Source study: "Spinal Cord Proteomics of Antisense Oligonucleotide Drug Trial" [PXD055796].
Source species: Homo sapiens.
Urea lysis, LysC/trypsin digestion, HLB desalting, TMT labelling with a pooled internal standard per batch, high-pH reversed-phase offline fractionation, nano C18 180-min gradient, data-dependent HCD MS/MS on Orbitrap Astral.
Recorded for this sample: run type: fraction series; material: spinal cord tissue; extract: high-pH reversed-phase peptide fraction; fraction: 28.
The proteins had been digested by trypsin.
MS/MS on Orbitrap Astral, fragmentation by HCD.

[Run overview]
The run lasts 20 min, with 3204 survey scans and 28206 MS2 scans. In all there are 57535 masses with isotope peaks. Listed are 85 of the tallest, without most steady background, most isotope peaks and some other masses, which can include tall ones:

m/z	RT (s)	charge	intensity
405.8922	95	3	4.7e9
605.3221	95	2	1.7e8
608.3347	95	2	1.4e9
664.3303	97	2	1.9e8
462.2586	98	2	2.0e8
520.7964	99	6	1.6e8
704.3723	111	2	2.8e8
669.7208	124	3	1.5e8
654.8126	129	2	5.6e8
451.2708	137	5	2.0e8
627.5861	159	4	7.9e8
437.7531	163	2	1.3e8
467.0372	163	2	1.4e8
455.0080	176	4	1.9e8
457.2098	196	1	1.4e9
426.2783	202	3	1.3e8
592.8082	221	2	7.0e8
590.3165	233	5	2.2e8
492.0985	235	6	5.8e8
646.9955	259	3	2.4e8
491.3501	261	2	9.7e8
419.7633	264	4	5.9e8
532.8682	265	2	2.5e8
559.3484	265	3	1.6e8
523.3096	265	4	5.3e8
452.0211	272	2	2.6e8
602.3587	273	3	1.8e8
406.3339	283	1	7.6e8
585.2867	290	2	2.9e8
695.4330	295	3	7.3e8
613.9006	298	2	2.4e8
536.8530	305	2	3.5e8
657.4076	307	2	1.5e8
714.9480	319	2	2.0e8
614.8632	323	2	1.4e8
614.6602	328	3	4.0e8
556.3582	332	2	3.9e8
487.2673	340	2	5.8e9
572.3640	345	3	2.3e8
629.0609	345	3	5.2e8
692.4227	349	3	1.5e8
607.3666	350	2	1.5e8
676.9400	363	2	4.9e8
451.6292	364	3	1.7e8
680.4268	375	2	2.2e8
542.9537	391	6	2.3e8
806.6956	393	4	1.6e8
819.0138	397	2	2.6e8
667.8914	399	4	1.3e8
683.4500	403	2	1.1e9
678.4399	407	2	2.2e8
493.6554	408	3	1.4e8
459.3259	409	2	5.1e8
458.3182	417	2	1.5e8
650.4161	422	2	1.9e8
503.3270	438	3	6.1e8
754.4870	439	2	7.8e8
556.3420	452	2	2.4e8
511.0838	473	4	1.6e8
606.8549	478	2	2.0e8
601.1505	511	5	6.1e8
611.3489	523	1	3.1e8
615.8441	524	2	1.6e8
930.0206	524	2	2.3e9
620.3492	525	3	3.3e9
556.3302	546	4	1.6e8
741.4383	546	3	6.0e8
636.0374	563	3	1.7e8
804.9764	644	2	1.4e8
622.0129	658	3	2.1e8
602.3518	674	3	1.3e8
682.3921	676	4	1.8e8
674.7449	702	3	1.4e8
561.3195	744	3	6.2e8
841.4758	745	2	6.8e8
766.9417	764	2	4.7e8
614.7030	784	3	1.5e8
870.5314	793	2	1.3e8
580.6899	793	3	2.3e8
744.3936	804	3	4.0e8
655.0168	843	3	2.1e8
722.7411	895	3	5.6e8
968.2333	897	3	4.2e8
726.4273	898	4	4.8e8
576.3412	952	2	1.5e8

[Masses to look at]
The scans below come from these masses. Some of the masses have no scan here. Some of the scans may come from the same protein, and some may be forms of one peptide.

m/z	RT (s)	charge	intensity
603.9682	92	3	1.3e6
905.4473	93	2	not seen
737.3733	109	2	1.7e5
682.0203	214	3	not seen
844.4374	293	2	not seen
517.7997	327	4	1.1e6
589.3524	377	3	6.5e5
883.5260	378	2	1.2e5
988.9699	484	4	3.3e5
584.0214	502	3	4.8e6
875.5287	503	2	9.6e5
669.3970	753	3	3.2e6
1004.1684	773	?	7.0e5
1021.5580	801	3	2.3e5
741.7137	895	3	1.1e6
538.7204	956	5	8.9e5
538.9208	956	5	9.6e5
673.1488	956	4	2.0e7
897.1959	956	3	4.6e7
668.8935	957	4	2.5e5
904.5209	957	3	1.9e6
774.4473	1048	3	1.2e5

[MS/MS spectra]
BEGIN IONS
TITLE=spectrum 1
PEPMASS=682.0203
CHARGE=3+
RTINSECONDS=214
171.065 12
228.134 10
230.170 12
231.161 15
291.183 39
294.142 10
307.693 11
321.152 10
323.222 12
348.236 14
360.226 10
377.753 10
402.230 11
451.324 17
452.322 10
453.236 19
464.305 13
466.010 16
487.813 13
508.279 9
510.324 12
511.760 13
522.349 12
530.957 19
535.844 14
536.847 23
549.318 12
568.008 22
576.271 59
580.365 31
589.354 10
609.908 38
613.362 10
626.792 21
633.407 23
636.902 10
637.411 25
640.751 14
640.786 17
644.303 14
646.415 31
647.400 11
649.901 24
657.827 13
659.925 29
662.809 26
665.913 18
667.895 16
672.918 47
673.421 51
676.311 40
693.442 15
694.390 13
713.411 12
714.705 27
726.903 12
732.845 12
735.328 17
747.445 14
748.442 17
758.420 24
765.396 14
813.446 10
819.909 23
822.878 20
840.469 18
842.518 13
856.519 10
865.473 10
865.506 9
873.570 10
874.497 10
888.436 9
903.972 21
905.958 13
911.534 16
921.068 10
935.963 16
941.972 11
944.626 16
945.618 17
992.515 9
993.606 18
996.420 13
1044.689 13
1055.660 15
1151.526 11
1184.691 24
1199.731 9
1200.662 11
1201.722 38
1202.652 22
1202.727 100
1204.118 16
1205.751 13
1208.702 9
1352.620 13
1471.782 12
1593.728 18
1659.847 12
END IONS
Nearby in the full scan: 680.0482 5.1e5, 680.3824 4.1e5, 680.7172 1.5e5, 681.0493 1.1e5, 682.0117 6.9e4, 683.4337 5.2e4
Suggested sequence: (tmtpro)-RAEEDMDEAIEK(tmtpro)
Confidence in the match: 0.99
Matched peaks: 451.32 (y1 +K(tmtpro)); 580.37 (y2 +E); 693.44 (y3 +I); 231.16 (b1++ +(tmtpro)-R); 453.24 (b5++); 1151.53 (b7 +MD); 576.27 (b7++); 640.79 (b8++ +E); 676.31 (b9++ +A); 732.85 (b10++ +I); 1593.73 (b11 +E); 747.45 (y4-NH3); 888.44 (b5-NH3); 633.41 (a3)

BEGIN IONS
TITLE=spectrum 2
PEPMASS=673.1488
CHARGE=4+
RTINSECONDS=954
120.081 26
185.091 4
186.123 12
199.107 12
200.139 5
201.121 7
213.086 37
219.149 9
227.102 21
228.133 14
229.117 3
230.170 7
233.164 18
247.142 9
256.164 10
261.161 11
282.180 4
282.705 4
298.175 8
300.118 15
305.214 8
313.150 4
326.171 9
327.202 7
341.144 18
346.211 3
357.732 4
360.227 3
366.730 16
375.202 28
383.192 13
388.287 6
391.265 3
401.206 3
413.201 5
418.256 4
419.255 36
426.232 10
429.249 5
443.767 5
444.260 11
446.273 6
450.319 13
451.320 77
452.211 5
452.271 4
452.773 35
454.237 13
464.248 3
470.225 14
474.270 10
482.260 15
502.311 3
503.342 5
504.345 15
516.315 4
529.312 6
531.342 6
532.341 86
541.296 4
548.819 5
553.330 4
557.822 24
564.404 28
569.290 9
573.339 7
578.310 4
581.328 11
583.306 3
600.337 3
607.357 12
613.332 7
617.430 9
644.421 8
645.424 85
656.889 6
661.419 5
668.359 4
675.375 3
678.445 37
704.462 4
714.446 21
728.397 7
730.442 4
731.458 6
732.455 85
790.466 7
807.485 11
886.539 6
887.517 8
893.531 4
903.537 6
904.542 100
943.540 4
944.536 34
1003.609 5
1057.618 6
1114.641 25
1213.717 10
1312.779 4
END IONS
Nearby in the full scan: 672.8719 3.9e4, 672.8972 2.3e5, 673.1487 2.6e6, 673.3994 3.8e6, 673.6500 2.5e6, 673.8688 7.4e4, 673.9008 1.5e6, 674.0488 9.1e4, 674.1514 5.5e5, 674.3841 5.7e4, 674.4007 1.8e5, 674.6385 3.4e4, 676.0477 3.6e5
Suggested sequence: (tmtpro)-NLISPDLGVVFLNVPENLK(tmtpro)
Confidence in the match: 0.99
Matched peaks: 451.32 (y1 +K(tmtpro)); 564.40 (y2 +L); 282.71 (y2++); 678.45 (y3 +N); 807.49 (y4 +E); 904.54 (y5 +P); 452.77 (y5++); 1003.61 (y6 +V); 502.31 (y6++); 419.26 (b1 +(tmtpro)-N); 532.34 (b2 +L); 645.42 (b3 +I); 732.46 (b4 +S); 944.54 (b6 +PD); 1057.62 (b7 +L); 1114.64 (b8 +G); 1213.72 (b9 +V); 1312.78 (b10 +V); 661.42 (y3-NH3); 790.47 (y4-NH3); 886.54 (y5-H2O); 887.52 (y5-NH3); 443.77 (y5-H2O++); 444.26 (y5-NH3++); 607.36 (y8-NH3++); 714.45 (b4-H2O); 391.27 (a1); 504.35 (a2); 617.43 (a3); 704.46 (a4); 185.09 (int(SP)); 199.11 (int(PE-CO)); 200.14 (int(LN-CO)); 201.12 (int(IS)); 213.09 (int(PD)); 219.15 (int(VF-CO)); 227.10 (int(PE)); 228.13 (int(LN)); 229.12 (int(DL)); 233.16 (int(FL-CO)); 247.14 (int(VF)); 256.16 (int(GVV)); 261.16 (int(FL)); 298.18 (int(ISP)); 300.12 (int(SPD)); 326.17 (int(PDL)); 327.20 (int(LNV)); 341.14 (int(PEN)); 346.21 (int(VVF)); 360.23 (int(VFL)); 375.20 (int(FLN)); 383.19 (int(PDLG)); 413.20 (int(ISPD)); 474.27 (int(VFLN)); 482.26 (int(PDLGV)); 581.33 (int(PDLGVV)); 120.08 (immonium F); 305.21 (intact tag)

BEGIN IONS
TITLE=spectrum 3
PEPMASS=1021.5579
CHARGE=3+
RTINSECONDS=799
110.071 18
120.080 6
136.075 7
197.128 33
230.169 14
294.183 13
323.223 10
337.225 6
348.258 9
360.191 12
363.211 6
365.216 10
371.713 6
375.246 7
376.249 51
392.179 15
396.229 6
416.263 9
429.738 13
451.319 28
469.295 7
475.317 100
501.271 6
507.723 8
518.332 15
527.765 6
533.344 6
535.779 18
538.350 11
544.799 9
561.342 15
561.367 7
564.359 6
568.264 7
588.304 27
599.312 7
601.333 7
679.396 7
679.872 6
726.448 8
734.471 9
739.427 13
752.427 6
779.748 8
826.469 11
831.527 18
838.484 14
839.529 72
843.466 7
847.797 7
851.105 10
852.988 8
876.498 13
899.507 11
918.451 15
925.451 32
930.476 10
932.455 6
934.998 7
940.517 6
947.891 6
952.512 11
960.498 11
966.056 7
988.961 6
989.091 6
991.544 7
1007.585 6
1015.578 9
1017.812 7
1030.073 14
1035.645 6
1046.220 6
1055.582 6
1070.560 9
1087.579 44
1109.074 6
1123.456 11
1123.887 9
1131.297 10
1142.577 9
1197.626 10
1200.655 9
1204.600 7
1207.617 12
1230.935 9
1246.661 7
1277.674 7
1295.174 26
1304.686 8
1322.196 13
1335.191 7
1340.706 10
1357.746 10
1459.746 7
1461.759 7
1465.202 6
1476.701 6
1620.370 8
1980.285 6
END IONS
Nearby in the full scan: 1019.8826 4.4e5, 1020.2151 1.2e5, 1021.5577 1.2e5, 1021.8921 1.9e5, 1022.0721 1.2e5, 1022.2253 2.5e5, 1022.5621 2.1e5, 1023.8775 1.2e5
Suggested sequence: (tmtpro)-AVPPGLPVYLDLC(cam)YIPNHSNSK(tmtpro)
Confidence in the match: 0.99
Matched peaks: 451.32 (y1 +K(tmtpro)); 538.35 (y2 +S); 739.43 (y4 +SN); 876.50 (y5 +H); 1087.58 (y7 +PN); 1200.66 (y8 +I); 1197.63 (y18++); 376.25 (b1 +(tmtpro)-A); 475.32 (b2 +V); 726.45 (b5 +PPG); 839.53 (b6 +L); 1035.65 (b8 +PV); 429.74 (y5-H2O++); 1070.56 (y7-NH3); 535.78 (y7-NH3++); 1335.19 (y21-H2O++); 348.26 (a1); 294.18 (int(VPP)); 360.19 (int(PVY)); 365.22 (int(PPGL)); 392.18 (int(YLD)); 561.34 (int(PPGLPV)); 588.30 (int(PVYLD)); 110.07 (immonium H); 136.08 (immonium Y)

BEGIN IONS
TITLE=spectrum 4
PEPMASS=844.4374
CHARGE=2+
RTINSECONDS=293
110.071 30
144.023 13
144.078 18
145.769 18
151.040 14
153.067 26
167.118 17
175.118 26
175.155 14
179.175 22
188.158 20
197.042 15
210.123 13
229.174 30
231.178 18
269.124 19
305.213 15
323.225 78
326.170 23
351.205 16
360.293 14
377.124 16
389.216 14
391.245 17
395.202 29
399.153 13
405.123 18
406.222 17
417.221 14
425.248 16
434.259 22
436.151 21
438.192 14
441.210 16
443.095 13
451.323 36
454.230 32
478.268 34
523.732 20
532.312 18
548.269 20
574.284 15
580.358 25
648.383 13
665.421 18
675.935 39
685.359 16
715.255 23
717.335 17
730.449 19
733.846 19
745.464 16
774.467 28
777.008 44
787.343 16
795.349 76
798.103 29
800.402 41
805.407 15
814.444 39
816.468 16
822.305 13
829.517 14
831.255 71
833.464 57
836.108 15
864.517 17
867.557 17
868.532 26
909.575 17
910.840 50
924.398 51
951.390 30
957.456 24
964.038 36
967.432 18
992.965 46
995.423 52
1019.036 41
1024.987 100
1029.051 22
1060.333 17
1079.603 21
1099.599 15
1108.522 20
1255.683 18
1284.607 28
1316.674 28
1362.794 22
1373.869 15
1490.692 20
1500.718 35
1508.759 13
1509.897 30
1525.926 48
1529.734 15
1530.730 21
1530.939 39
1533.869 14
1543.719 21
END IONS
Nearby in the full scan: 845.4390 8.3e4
Against scan 1, this peptide measures about 356.18 Da lighter. Recurring here: scan 1's y1 and y2. Shifted by that mass: scan 1's b7 to 795.35 (b4 here).
Suggested sequence: (tmtpro)-EDMDEAIEK(tmtpro)
Confidence in the match: 0.70
Alternatives: something unlisted, 0.30
Matched peaks: 451.32 (y1 +K(tmtpro)); 580.36 (y2 +E); 434.26 (b1 +(tmtpro)-E); 795.35 (b4 +DMD); 924.40 (b5 +E); 995.42 (b6 +A); 1108.52 (b7 +I); 305.21 (intact tag)

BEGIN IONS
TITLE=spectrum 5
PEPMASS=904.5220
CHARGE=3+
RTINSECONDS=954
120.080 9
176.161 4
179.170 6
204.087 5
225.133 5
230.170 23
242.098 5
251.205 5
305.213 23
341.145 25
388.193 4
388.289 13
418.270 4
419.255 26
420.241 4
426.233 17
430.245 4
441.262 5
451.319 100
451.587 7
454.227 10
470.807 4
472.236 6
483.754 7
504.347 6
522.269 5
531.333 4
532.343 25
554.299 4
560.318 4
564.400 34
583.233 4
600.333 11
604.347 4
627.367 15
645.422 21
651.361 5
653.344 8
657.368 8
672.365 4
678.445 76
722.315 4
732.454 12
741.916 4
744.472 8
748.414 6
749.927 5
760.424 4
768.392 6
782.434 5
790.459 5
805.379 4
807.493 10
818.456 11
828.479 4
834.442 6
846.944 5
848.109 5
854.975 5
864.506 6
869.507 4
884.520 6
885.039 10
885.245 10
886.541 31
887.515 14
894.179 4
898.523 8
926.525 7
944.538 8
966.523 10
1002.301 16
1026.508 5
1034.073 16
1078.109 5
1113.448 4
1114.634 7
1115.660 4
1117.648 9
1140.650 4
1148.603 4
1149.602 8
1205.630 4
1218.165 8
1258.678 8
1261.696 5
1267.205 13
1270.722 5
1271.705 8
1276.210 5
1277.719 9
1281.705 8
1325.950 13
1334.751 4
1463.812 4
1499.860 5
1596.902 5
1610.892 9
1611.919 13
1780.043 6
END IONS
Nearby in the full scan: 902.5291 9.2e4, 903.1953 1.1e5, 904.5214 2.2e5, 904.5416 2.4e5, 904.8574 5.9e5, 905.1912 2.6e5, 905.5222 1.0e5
Suggested sequence: no peptide assigned

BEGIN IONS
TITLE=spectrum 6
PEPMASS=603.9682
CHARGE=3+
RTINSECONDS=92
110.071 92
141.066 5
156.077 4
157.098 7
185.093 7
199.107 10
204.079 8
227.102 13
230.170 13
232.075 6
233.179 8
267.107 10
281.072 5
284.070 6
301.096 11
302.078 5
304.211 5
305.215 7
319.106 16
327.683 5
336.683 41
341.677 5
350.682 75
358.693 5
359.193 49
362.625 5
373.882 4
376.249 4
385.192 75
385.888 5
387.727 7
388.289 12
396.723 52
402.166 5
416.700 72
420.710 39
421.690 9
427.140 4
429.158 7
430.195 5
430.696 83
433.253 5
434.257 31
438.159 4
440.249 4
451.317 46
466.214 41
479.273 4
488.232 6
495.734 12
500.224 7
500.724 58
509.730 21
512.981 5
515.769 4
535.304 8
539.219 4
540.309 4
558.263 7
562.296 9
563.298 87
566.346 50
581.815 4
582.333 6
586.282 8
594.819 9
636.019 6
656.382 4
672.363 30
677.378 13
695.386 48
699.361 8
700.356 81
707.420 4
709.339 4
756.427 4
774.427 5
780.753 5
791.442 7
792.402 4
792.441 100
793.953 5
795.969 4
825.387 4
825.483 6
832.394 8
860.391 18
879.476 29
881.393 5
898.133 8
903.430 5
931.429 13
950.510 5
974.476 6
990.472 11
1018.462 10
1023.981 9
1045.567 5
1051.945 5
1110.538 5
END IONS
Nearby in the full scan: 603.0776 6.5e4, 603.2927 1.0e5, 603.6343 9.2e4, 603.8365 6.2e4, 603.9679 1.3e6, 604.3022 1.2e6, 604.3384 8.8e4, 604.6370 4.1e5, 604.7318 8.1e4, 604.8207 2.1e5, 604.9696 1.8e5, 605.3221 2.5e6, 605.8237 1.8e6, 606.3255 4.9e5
Suggested sequence: (tmtpro)-EEHC(cam)ASPEDK(tmtpro)
Confidence in the match: 0.99
Matched peaks: 451.32 (y1 +K(tmtpro)); 566.35 (y2 +D); 695.39 (y3 +E); 792.44 (y4 +P); 396.72 (y4++); 879.48 (y5 +S); 950.51 (y6 +A); 1110.54 (y7 +C(cam)); 434.26 (b1 +(tmtpro)-E); 563.30 (b2 +E); 700.36 (b3 +H); 350.68 (b3++); 860.39 (b4 +C(cam)); 430.70 (b4++); 931.43 (b5 +A); 466.21 (b5++); 1018.46 (b6 +S); 509.73 (b6++); 558.26 (b7++ +P); 677.38 (y3-H2O); 774.43 (y4-H2O); 341.68 (b3-H2O++); 421.69 (b4-H2O++); 500.72 (b6-H2O++); 535.30 (a2); 672.36 (a3); 832.39 (a4); 903.43 (a5); 157.10 (int(SP-CO)); 185.09 (int(SP)); 199.11 (int(PE-CO)); 204.08 (int(C(cam)A-CO)); 227.10 (int(PE)); 232.08 (int(C(cam)A)); 267.11 (int(EH)); 301.10 (int(C(cam)AS-H2O)); 319.11 (int(C(cam)AS)); 427.14 (int(EHC(cam))); 429.16 (int(SPED)); 110.07 (immonium H); 305.22 (intact tag)

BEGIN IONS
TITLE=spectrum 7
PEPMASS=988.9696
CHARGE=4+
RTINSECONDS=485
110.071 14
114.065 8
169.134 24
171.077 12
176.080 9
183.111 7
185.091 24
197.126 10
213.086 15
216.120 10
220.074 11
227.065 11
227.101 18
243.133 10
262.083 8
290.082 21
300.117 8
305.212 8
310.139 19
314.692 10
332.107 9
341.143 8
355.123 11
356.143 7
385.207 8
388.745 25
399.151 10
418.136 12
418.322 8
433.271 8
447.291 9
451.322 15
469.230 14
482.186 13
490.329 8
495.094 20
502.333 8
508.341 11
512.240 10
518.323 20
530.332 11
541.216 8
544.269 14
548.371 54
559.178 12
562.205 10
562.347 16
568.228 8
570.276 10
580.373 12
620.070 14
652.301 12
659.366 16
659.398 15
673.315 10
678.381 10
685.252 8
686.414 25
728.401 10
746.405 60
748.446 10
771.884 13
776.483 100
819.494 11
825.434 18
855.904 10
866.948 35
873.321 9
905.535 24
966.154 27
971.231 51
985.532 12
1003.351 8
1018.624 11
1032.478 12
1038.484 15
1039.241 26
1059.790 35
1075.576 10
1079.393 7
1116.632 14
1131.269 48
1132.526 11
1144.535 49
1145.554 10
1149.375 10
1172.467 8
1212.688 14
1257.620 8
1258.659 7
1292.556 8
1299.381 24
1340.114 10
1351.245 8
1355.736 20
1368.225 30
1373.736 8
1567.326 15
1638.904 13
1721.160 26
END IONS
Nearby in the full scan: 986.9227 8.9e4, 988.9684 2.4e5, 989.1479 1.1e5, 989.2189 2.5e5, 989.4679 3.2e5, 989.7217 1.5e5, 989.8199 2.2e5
Suggested sequence: (tmtpro)-GPAESPDEGITTTEGEGEC(cam)EQTPEELEPVEK(tmtpro)
Confidence in the match: 0.90
Matched peaks: 451.32 (y1 +K(tmtpro)); 580.37 (y2 +E); 776.48 (y4 +PV); 388.75 (y4++); 905.54 (y5 +E); 1018.62 (y6 +L); 1373.74 (y9 +PEE); 1132.53 (y17++); 530.33 (b3 +(tmtpro)-GPA); 659.37 (b4 +E); 746.41 (b5 +S); 1144.54 (b9); 1257.62 (b10 +I); 562.35 (y2-H2O); 1355.74 (y9-H2O); 678.38 (y9-H2O++); 1340.11 (y21-NH3++); 728.40 (b5-H2O); 825.43 (b6-H2O); 502.33 (a3); 300.12 (int(SPD)); 356.14 (int(PEE)); 399.15 (int(PDEG)); 418.14 (int(C(cam)EQ)); 469.23 (int(PEEL)); 305.21 (intact tag)

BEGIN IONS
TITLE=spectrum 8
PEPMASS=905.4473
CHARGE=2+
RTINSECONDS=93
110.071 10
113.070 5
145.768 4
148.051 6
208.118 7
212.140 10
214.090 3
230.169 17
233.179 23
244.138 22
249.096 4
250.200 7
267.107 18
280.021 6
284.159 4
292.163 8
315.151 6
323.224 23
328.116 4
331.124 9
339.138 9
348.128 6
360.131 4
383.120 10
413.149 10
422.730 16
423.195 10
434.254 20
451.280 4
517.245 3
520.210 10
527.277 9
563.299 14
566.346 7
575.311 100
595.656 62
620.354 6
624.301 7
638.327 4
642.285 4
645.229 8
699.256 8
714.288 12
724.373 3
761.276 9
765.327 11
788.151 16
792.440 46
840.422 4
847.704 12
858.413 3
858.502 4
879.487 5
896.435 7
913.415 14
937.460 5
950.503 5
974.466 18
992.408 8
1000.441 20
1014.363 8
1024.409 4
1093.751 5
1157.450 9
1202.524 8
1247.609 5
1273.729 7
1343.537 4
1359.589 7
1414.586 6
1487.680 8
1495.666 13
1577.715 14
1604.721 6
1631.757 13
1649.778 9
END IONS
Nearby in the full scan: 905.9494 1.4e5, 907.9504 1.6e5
Same neutral mass as scan 6, in a different charge state and at about the same time. Shared peaks include that scan's b1, b2, y2, y4, y5 and y6.
Suggested sequence: (tmtpro)-EEHC(cam)ASPEDK(tmtpro)
Confidence in the match: 0.99
Matched peaks: 566.35 (y2 +DK(tmtpro)); 792.44 (y4 +PE); 879.49 (y5 +S); 950.50 (y6 +A); 1247.61 (y8 +HC(cam)); 624.30 (y8++); 434.25 (b1 +(tmtpro)-E); 563.30 (b2 +E); 1359.59 (b9); 913.42 (b5-H2O); 1000.44 (b6-H2O); 896.44 (p-H2O++); 110.07 (immonium H)

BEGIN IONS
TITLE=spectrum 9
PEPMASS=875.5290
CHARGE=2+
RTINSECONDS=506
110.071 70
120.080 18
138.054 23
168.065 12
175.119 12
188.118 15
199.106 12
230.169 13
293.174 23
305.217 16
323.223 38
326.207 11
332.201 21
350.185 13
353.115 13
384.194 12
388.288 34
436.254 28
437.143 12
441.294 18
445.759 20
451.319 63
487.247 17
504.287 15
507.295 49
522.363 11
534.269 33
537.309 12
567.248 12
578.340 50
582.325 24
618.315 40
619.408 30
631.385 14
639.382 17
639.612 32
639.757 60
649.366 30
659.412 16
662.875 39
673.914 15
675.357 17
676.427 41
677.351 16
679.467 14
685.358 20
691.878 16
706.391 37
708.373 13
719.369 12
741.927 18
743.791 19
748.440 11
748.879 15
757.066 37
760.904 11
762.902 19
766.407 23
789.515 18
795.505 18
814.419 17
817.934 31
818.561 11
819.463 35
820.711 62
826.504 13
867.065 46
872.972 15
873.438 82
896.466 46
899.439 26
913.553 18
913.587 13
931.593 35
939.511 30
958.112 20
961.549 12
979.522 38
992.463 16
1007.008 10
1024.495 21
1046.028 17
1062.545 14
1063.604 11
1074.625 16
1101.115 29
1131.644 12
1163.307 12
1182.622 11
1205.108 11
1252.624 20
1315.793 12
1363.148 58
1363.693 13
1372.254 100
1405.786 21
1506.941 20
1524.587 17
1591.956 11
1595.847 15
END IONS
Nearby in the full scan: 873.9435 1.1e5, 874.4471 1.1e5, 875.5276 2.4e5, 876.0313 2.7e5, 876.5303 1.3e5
Suggested sequence: (tmtpro)-MAAAGIAAIGPAK(tmtpro)
Confidence in the match: 0.99
Matched peaks: 451.32 (y1 +K(tmtpro)); 522.36 (y2 +A); 619.41 (y3 +P); 676.43 (y4 +G); 789.52 (y5 +I); 931.59 (y7 +AA); 436.25 (b1 +(tmtpro)-M); 507.30 (b2 +A); 578.34 (b3 +A); 649.37 (b4 +A); 706.39 (b5 +G); 819.46 (b6 +I); 961.55 (b8 +AA); 1074.63 (b9 +I); 1131.64 (b10 +G); 659.41 (y4-NH3); 305.22 (intact tag)

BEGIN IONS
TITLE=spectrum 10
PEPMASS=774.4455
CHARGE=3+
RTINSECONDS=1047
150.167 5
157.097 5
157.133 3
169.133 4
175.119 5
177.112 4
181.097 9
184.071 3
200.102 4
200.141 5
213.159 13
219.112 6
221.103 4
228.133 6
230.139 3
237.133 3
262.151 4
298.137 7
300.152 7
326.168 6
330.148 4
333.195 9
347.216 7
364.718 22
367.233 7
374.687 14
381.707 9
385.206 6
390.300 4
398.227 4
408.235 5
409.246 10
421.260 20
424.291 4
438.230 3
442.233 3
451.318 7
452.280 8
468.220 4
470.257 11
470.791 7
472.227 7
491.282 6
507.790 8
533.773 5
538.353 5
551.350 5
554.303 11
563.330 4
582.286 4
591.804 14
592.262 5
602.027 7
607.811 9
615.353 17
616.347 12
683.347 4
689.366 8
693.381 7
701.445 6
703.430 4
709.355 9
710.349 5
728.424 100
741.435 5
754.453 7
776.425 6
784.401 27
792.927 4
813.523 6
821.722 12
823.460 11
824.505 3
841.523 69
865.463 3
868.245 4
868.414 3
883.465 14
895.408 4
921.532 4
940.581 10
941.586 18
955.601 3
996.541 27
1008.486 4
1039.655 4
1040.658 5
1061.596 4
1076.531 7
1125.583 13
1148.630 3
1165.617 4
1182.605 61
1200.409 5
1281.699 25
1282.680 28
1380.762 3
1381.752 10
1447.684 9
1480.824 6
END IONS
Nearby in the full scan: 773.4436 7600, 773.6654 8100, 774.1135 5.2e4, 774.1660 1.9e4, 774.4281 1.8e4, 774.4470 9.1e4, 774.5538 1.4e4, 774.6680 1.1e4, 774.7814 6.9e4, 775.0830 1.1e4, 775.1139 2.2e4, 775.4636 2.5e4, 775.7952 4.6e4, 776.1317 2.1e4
Suggested sequence: (tmtpro)-FYLLVVVGEIVTEEHLR isolated at M+1
Confidence in the match: 0.99
Matched peaks: 175.12 (y1 +R); 554.30 (y4 +EHL); 683.35 (y5 +E); 784.40 (y6 +T); 883.47 (y7 +V); 442.23 (y7++); 996.54 (y8 +I); 1125.58 (y9 +E); 1182.61 (y10 +G); 591.80 (y10++); 1281.70 (y11 +V); 1380.76 (y12 +V); 452.28 (b1 +(tmtpro)-F); 615.35 (b2 +Y); 728.42 (b3 +L); 841.52 (b4 +L); 940.58 (b5 +V); 1039.66 (b6 +V); 408.24 (y3-NH3); 865.46 (y7-H2O); 424.29 (a1); 813.52 (a4); 157.10 (int(VG)); 213.16 (int(LV)); 385.21 (int(VVGE)); 941.59 (b5 isotope); 1040.66 (b6 isotope)

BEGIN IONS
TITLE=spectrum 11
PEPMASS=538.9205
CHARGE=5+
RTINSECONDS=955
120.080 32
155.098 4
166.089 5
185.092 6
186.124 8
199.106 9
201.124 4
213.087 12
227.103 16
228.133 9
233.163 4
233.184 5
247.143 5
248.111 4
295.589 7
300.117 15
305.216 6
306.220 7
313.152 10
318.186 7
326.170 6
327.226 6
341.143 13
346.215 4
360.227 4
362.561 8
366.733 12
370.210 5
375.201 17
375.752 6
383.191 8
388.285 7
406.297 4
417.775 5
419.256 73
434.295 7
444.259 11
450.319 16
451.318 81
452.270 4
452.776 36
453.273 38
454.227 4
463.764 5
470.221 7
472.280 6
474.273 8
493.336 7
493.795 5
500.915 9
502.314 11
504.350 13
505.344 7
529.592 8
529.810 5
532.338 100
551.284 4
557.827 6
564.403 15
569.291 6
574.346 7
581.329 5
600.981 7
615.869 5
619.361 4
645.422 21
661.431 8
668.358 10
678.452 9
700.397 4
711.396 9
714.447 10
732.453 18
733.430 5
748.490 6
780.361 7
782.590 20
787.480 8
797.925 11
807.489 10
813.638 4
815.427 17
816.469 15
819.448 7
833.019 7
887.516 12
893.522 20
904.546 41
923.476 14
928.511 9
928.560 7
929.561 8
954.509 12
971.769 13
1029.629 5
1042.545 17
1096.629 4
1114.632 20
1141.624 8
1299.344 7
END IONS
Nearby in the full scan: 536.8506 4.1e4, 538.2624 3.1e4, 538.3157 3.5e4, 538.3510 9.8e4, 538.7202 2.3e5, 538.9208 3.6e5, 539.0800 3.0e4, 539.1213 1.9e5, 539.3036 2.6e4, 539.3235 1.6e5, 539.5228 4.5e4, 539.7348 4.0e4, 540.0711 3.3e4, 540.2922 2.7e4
Suggested sequence: (tmtpro)-NLISPDLGVVFLNVPENLK(tmtpro) isolated at M+1
Confidence in the match: 0.99
Matched peaks: 451.32 (y1 +K(tmtpro)); 564.40 (y2 +L); 678.45 (y3 +N); 807.49 (y4 +E); 904.55 (y5 +P); 452.78 (y5++); 502.31 (y6++ +V); 615.87 (y8++ +LN); 419.26 (b1 +(tmtpro)-N); 532.34 (b2 +L); 645.42 (b3 +I); 732.45 (b4 +S); 1114.63 (b8); 434.30 (y1-NH3); 661.43 (y3-NH3); 887.52 (y5-NH3); 444.26 (y5-NH3++); 493.80 (y6-NH3++); 714.45 (b4-H2O); 1096.63 (b8-H2O); 504.35 (a2); 185.09 (int(SP)); 199.11 (int(PE-CO)); 201.12 (int(IS)); 213.09 (int(PD)); 227.10 (int(PE)); 228.13 (int(LN)); 247.14 (int(VF)); 300.12 (int(SPD)); 326.17 (int(PDL)); 341.14 (int(PEN)); 360.23 (int(VFL)); 375.20 (int(FLN)); 383.19 (int(PDLG)); 454.23 (int(PENL)); 474.27 (int(VFLN)); 581.33 (int(PDLGVV)); 120.08 (immonium F); 305.22 (intact tag); 453.27 (y5++ isotope)

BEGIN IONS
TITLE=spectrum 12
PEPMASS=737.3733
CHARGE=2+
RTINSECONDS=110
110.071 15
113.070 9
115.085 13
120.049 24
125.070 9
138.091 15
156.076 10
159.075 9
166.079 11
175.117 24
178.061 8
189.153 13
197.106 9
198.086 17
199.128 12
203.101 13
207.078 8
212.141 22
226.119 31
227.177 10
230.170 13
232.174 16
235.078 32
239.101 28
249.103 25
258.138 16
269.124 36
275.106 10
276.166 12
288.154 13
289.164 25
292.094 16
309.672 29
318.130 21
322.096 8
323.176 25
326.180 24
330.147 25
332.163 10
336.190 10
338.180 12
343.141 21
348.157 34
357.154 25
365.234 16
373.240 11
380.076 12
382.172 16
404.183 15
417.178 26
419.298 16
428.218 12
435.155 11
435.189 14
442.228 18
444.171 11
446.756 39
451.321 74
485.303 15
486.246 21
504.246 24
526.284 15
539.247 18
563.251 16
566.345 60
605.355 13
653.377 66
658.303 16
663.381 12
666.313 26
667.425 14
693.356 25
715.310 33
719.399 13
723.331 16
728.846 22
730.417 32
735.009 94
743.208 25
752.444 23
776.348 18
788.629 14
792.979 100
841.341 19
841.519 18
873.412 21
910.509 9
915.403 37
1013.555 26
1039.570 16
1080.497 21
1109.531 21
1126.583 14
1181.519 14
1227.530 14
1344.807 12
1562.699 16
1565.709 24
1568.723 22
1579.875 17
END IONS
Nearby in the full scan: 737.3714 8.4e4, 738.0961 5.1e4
Suggested sequence: M(ox)SISEGTVSDK(tmtpro)
Confidence in the match: 0.99
Matched peaks: 451.32 (y1 +K(tmtpro)); 566.35 (y2 +D); 653.38 (y3 +S); 752.44 (y4 +V); 910.51 (y6 +GT); 1039.57 (y7 +E); 1126.58 (y8 +S); 235.08 (b2 +M(ox)S); 348.16 (b3 +I); 435.19 (b4 +S); 446.76 (y6-H2O++); 330.15 (b3-H2O); 417.18 (b4-H2O); 658.30 (b7-CH4SO); 120.05 (a1); 207.08 (a2); 288.15 (int(SIS))

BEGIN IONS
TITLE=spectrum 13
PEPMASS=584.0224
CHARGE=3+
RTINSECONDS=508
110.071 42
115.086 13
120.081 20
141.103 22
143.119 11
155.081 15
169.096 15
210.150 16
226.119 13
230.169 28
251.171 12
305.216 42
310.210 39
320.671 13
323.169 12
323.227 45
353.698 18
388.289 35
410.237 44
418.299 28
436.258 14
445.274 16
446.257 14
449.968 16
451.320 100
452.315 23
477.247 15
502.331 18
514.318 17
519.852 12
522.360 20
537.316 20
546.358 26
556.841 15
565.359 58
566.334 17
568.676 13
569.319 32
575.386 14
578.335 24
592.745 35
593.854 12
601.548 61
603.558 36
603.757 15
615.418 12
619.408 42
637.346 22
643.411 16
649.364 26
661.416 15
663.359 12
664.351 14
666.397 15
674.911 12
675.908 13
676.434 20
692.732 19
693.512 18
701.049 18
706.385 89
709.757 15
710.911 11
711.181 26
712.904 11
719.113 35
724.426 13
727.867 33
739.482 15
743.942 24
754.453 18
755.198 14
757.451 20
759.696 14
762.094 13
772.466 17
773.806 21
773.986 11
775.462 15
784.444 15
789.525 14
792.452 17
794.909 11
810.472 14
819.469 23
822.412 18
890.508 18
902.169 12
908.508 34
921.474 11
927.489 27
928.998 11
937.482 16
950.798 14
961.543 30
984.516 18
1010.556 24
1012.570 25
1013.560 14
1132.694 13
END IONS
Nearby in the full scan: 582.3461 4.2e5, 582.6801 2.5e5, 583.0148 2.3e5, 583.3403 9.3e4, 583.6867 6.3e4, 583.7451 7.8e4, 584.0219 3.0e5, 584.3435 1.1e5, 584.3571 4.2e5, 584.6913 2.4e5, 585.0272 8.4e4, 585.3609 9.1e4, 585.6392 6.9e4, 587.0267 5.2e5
The same neutral mass as scan 9, at another charge and at about the same time. Recurring here: that scan's b5, b6, b8, y1, y2, y3, y4 and y5.
Suggested sequence: (tmtpro)-MAAAGIAAIGPAK(tmtpro)
Confidence in the match: 0.99
Matched peaks: 451.32 (y1 +K(tmtpro)); 522.36 (y2 +A); 619.41 (y3 +P); 310.21 (y3++); 676.43 (y4 +G); 789.53 (y5 +I); 436.26 (b1 +(tmtpro)-M); 578.34 (b3 +AA); 649.36 (b4 +A); 706.39 (b5 +G); 819.47 (b6 +I); 890.51 (b7 +A); 961.54 (b8 +A); 514.32 (y8-NH3++); 226.12 (int(GPA)); 305.22 (intact tag)

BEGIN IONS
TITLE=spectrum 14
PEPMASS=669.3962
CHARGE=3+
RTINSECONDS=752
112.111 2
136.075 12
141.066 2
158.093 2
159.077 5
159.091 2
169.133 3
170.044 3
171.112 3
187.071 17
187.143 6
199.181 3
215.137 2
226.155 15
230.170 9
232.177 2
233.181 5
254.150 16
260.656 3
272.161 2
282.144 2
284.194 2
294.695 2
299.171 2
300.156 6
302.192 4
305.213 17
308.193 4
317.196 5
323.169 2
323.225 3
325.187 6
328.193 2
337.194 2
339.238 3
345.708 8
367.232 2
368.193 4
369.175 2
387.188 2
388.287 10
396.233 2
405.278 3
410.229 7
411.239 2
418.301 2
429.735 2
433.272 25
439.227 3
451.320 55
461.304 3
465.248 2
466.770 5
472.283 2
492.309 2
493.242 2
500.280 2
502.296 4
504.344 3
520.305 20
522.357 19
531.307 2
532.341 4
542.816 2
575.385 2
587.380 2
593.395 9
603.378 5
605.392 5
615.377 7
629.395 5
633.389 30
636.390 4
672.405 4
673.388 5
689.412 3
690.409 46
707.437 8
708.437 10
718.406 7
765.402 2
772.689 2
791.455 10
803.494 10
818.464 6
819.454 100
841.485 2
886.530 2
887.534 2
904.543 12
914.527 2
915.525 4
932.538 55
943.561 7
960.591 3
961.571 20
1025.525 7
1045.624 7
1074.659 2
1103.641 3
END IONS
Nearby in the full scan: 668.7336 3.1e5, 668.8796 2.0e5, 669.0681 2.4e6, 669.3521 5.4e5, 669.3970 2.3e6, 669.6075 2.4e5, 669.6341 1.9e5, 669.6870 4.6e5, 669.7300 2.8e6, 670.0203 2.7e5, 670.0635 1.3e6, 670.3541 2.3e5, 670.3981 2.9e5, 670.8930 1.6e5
Suggested sequence: (tmtpro)-QSLGELIGTLN(-nh3)AAK(tmtpro)
Confidence in the match: 0.50
Alternatives: something unlisted, 0.50
Matched peaks: 451.32 (y1 +K(tmtpro)); 522.36 (y2 +A); 593.40 (y3 +A); 345.71 (y4++ +N(-nh3)); 803.49 (y5 +L); 904.54 (y6 +T); 961.57 (y7 +G); 433.27 (b1 +(tmtpro)-Q); 520.31 (b2 +S); 633.39 (b3 +L); 690.41 (b4 +G); 819.45 (b5 +E); 932.54 (b6 +L); 1045.62 (b7 +I); 504.34 (y2-H2O); 575.39 (y3-H2O); 337.19 (y4-NH3++); 886.53 (y6-H2O); 943.56 (y7-H2O); 472.28 (y7-H2O++); 502.30 (b2-H2O); 615.38 (b3-H2O); 672.41 (b4-H2O); 673.39 (b4-NH3); 914.53 (b6-H2O); 405.28 (a1); 492.31 (a2); 605.39 (a3); 791.46 (a5); 141.07 (int(GT-H2O)); 159.08 (int(GT)); 171.11 (int(LG)); 187.07 (int(GE)); 187.14 (int(TL-CO)); 215.14 (int(TL)); 254.15 (int(IGT-H2O)); 272.16 (int(IGT)); 282.14 (int(LN(-nh3)A)); 300.16 (int(LGE)); 369.18 (int(GTLN(-nh3))); 387.19 (int(SLGE)); 305.21 (intact tag); 887.53 (y6-H2O isotope)

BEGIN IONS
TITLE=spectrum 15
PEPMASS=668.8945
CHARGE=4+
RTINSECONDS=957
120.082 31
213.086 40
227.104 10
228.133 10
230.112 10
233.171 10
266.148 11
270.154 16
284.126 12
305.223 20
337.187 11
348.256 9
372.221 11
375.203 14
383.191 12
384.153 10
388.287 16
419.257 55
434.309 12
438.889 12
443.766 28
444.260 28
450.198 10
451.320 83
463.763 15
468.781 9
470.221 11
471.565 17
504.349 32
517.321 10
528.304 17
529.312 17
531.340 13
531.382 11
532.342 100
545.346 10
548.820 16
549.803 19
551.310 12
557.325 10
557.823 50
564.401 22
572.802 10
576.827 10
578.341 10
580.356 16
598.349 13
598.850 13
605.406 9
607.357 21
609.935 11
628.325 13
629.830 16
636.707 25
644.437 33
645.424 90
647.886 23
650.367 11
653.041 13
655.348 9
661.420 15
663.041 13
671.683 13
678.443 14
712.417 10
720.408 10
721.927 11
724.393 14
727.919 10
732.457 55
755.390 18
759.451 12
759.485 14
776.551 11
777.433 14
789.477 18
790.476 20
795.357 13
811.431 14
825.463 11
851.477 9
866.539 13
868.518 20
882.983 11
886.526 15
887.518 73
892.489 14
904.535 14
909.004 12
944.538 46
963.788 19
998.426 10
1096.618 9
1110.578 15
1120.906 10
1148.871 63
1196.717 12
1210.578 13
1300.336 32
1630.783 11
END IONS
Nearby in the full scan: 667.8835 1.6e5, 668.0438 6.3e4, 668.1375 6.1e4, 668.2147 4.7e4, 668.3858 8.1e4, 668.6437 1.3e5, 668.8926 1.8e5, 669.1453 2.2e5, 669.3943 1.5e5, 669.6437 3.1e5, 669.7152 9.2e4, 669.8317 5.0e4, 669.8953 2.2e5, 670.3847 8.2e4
Suggested sequence: unassigned

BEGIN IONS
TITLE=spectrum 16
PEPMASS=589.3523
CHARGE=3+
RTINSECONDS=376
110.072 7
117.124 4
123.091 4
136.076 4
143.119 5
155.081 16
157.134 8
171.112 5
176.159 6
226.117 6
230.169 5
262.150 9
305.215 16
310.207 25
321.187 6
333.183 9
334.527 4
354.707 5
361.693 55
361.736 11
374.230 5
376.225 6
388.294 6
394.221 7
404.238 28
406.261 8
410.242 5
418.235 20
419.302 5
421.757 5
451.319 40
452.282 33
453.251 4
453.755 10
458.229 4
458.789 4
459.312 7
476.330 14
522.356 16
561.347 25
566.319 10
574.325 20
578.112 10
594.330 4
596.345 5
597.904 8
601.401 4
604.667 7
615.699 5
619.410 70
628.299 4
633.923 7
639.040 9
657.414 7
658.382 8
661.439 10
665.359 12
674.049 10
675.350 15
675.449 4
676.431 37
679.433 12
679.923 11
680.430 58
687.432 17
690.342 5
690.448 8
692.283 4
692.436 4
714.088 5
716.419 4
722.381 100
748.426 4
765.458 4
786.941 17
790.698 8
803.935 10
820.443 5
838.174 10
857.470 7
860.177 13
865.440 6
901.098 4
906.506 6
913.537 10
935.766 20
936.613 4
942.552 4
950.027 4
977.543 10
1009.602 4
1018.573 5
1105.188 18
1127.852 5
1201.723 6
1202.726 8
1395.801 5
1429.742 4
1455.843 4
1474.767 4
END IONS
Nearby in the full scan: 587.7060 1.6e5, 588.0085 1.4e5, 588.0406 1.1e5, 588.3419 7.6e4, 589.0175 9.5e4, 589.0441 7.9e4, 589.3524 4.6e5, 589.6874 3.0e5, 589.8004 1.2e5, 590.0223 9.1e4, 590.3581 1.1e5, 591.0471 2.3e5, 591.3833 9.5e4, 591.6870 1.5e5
Relative to scan 13, this peptide measures about 15.99 Da heavier. Shared peaks include scan 13's y1, y2, y3, y3++ and y4. Moved by the same mass: scan 13's b3 to 594.33, b4 to 665.36, b5 to 722.38, b7 to 906.51, b8 to 977.54.
Suggested sequence: (tmtpro)-M(ox)AAAGIAAIGPAK(tmtpro)
Confidence in the match: 0.99
Matched peaks: 451.32 (y1 +K(tmtpro)); 522.36 (y2 +A); 619.41 (y3 +P); 310.21 (y3++); 676.43 (y4 +G); 594.33 (b3 +(tmtpro)-M(ox)AA); 665.36 (b4 +A); 722.38 (b5 +G); 906.51 (b7 +IA); 977.54 (b8 +A); 601.40 (y3-H2O); 658.38 (b5-CH4SO); 913.54 (b8-CH4SO); 226.12 (int(GPA)); 305.22 (intact tag)

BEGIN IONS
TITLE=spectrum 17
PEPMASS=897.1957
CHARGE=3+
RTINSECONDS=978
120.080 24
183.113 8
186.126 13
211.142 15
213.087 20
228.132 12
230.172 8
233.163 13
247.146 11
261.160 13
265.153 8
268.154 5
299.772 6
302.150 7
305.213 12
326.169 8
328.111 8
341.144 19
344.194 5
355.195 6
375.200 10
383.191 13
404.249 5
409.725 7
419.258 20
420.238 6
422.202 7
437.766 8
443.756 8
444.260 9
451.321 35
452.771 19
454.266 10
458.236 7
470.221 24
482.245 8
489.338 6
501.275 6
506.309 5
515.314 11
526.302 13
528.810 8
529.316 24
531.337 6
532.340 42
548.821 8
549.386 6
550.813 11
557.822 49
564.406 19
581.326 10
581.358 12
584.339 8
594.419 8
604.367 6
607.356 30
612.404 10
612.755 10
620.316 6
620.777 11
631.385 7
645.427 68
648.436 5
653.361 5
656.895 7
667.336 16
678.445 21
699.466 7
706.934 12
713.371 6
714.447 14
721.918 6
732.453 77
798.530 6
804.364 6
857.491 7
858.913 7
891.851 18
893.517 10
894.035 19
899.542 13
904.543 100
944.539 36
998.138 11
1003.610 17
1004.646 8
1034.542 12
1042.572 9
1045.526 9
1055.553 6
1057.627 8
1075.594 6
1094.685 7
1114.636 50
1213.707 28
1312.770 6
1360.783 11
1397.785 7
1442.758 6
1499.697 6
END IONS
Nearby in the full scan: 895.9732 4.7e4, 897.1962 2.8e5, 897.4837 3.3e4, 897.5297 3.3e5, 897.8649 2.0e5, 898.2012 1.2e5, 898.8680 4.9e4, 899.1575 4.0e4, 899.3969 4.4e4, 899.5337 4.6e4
The same neutral mass as scan 2, at another charge and at about the same time. Shared peaks include scan 2's b9, b10, y1, y2, y3, y5, y5++ and y6.
Suggested sequence: (tmtpro)-NLISPDLGVVFLNVPENLK(tmtpro)
Confidence in the match: 0.99
Matched peaks: 451.32 (y1 +K(tmtpro)); 564.41 (y2 +L); 678.45 (y3 +N); 404.25 (y4++ +E); 904.54 (y5 +P); 452.77 (y5++); 1003.61 (y6 +V); 419.26 (b1 +(tmtpro)-N); 532.34 (b2 +L); 645.43 (b3 +I); 732.45 (b4 +S); 944.54 (b6 +PD); 1057.63 (b7 +L); 1114.64 (b8 +G); 1213.71 (b9 +V); 1312.77 (b10 +V); 444.26 (y5-NH3++); 550.81 (y7-NH3++); 607.36 (y8-NH3++); 1360.78 (y9-NH3); 515.31 (b2-NH3); 714.45 (b4-H2O); 213.09 (int(PD)); 228.13 (int(LN)); 233.16 (int(FL-CO)); 247.15 (int(VF)); 261.16 (int(FL)); 326.17 (int(PDL)); 341.14 (int(PEN)); 375.20 (int(FLN)); 383.19 (int(PDLG)); 581.33 (int(PDLGVV)); 120.08 (immonium F); 305.21 (intact tag)

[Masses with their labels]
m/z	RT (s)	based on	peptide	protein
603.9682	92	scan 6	(tmtpro)-EEHC(cam)ASPEDK(tmtpro)	MAP1B
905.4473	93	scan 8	(tmtpro)-EEHC(cam)ASPEDK(tmtpro)	MAP1B
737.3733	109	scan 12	M(ox)SISEGTVSDK(tmtpro)	MAP1B
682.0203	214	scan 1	(tmtpro)-RAEEDMDEAIEK(tmtpro)	MAP1B
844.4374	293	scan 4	(tmtpro)-EDMDEAIEK(tmtpro) (uncertain)	MAP1B, if the peptide is right
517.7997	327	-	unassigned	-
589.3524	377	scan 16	(tmtpro)-M(ox)AAAGIAAIGPAK(tmtpro)	MAP1B
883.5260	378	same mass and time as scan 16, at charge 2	(tmtpro)-M(ox)AAAGIAAIGPAK(tmtpro)	MAP1B
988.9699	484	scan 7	(tmtpro)-GPAESPDEGITTTEGEGEC(cam)EQTPEELEPVEK(tmtpro)	MAP1B
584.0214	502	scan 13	(tmtpro)-MAAAGIAAIGPAK(tmtpro)	MAP1B
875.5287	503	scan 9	(tmtpro)-MAAAGIAAIGPAK(tmtpro)	MAP1B
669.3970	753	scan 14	(tmtpro)-QSLGELIGTLN(-nh3)AAK(tmtpro) (only a guess)	TPI1, if the peptide is right
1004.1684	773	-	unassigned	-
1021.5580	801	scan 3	(tmtpro)-AVPPGLPVYLDLC(cam)YIPNHSNSK(tmtpro)	MAP1B
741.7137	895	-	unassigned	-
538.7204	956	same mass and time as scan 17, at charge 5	(tmtpro)-NLISPDLGVVFLNVPENLK(tmtpro)	MAP1B
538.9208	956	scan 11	(tmtpro)-NLISPDLGVVFLNVPENLK(tmtpro) isolated at M+1	MAP1B
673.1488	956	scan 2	(tmtpro)-NLISPDLGVVFLNVPENLK(tmtpro)	MAP1B
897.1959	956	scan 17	(tmtpro)-NLISPDLGVVFLNVPENLK(tmtpro)	MAP1B
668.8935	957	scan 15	unassigned	-
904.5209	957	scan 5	unassigned	-
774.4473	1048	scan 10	(tmtpro)-FYLLVVVGEIVTEEHLR isolated at M+1	MAP1B

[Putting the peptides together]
- Scans 1, 2, 3, 6, 7, 8, 9, 10, 11, 12, 13, 16 and 17: 8 peptides of Microtubule-associated protein 1B (MAP1B, P46821). These scans cover residues 37-53, 348-366, 809-821, 887-917, 999-1010, 1307-1316, 1519-1529 and 2349-2370 of its 2468 residues. Scan 4 may belong here too.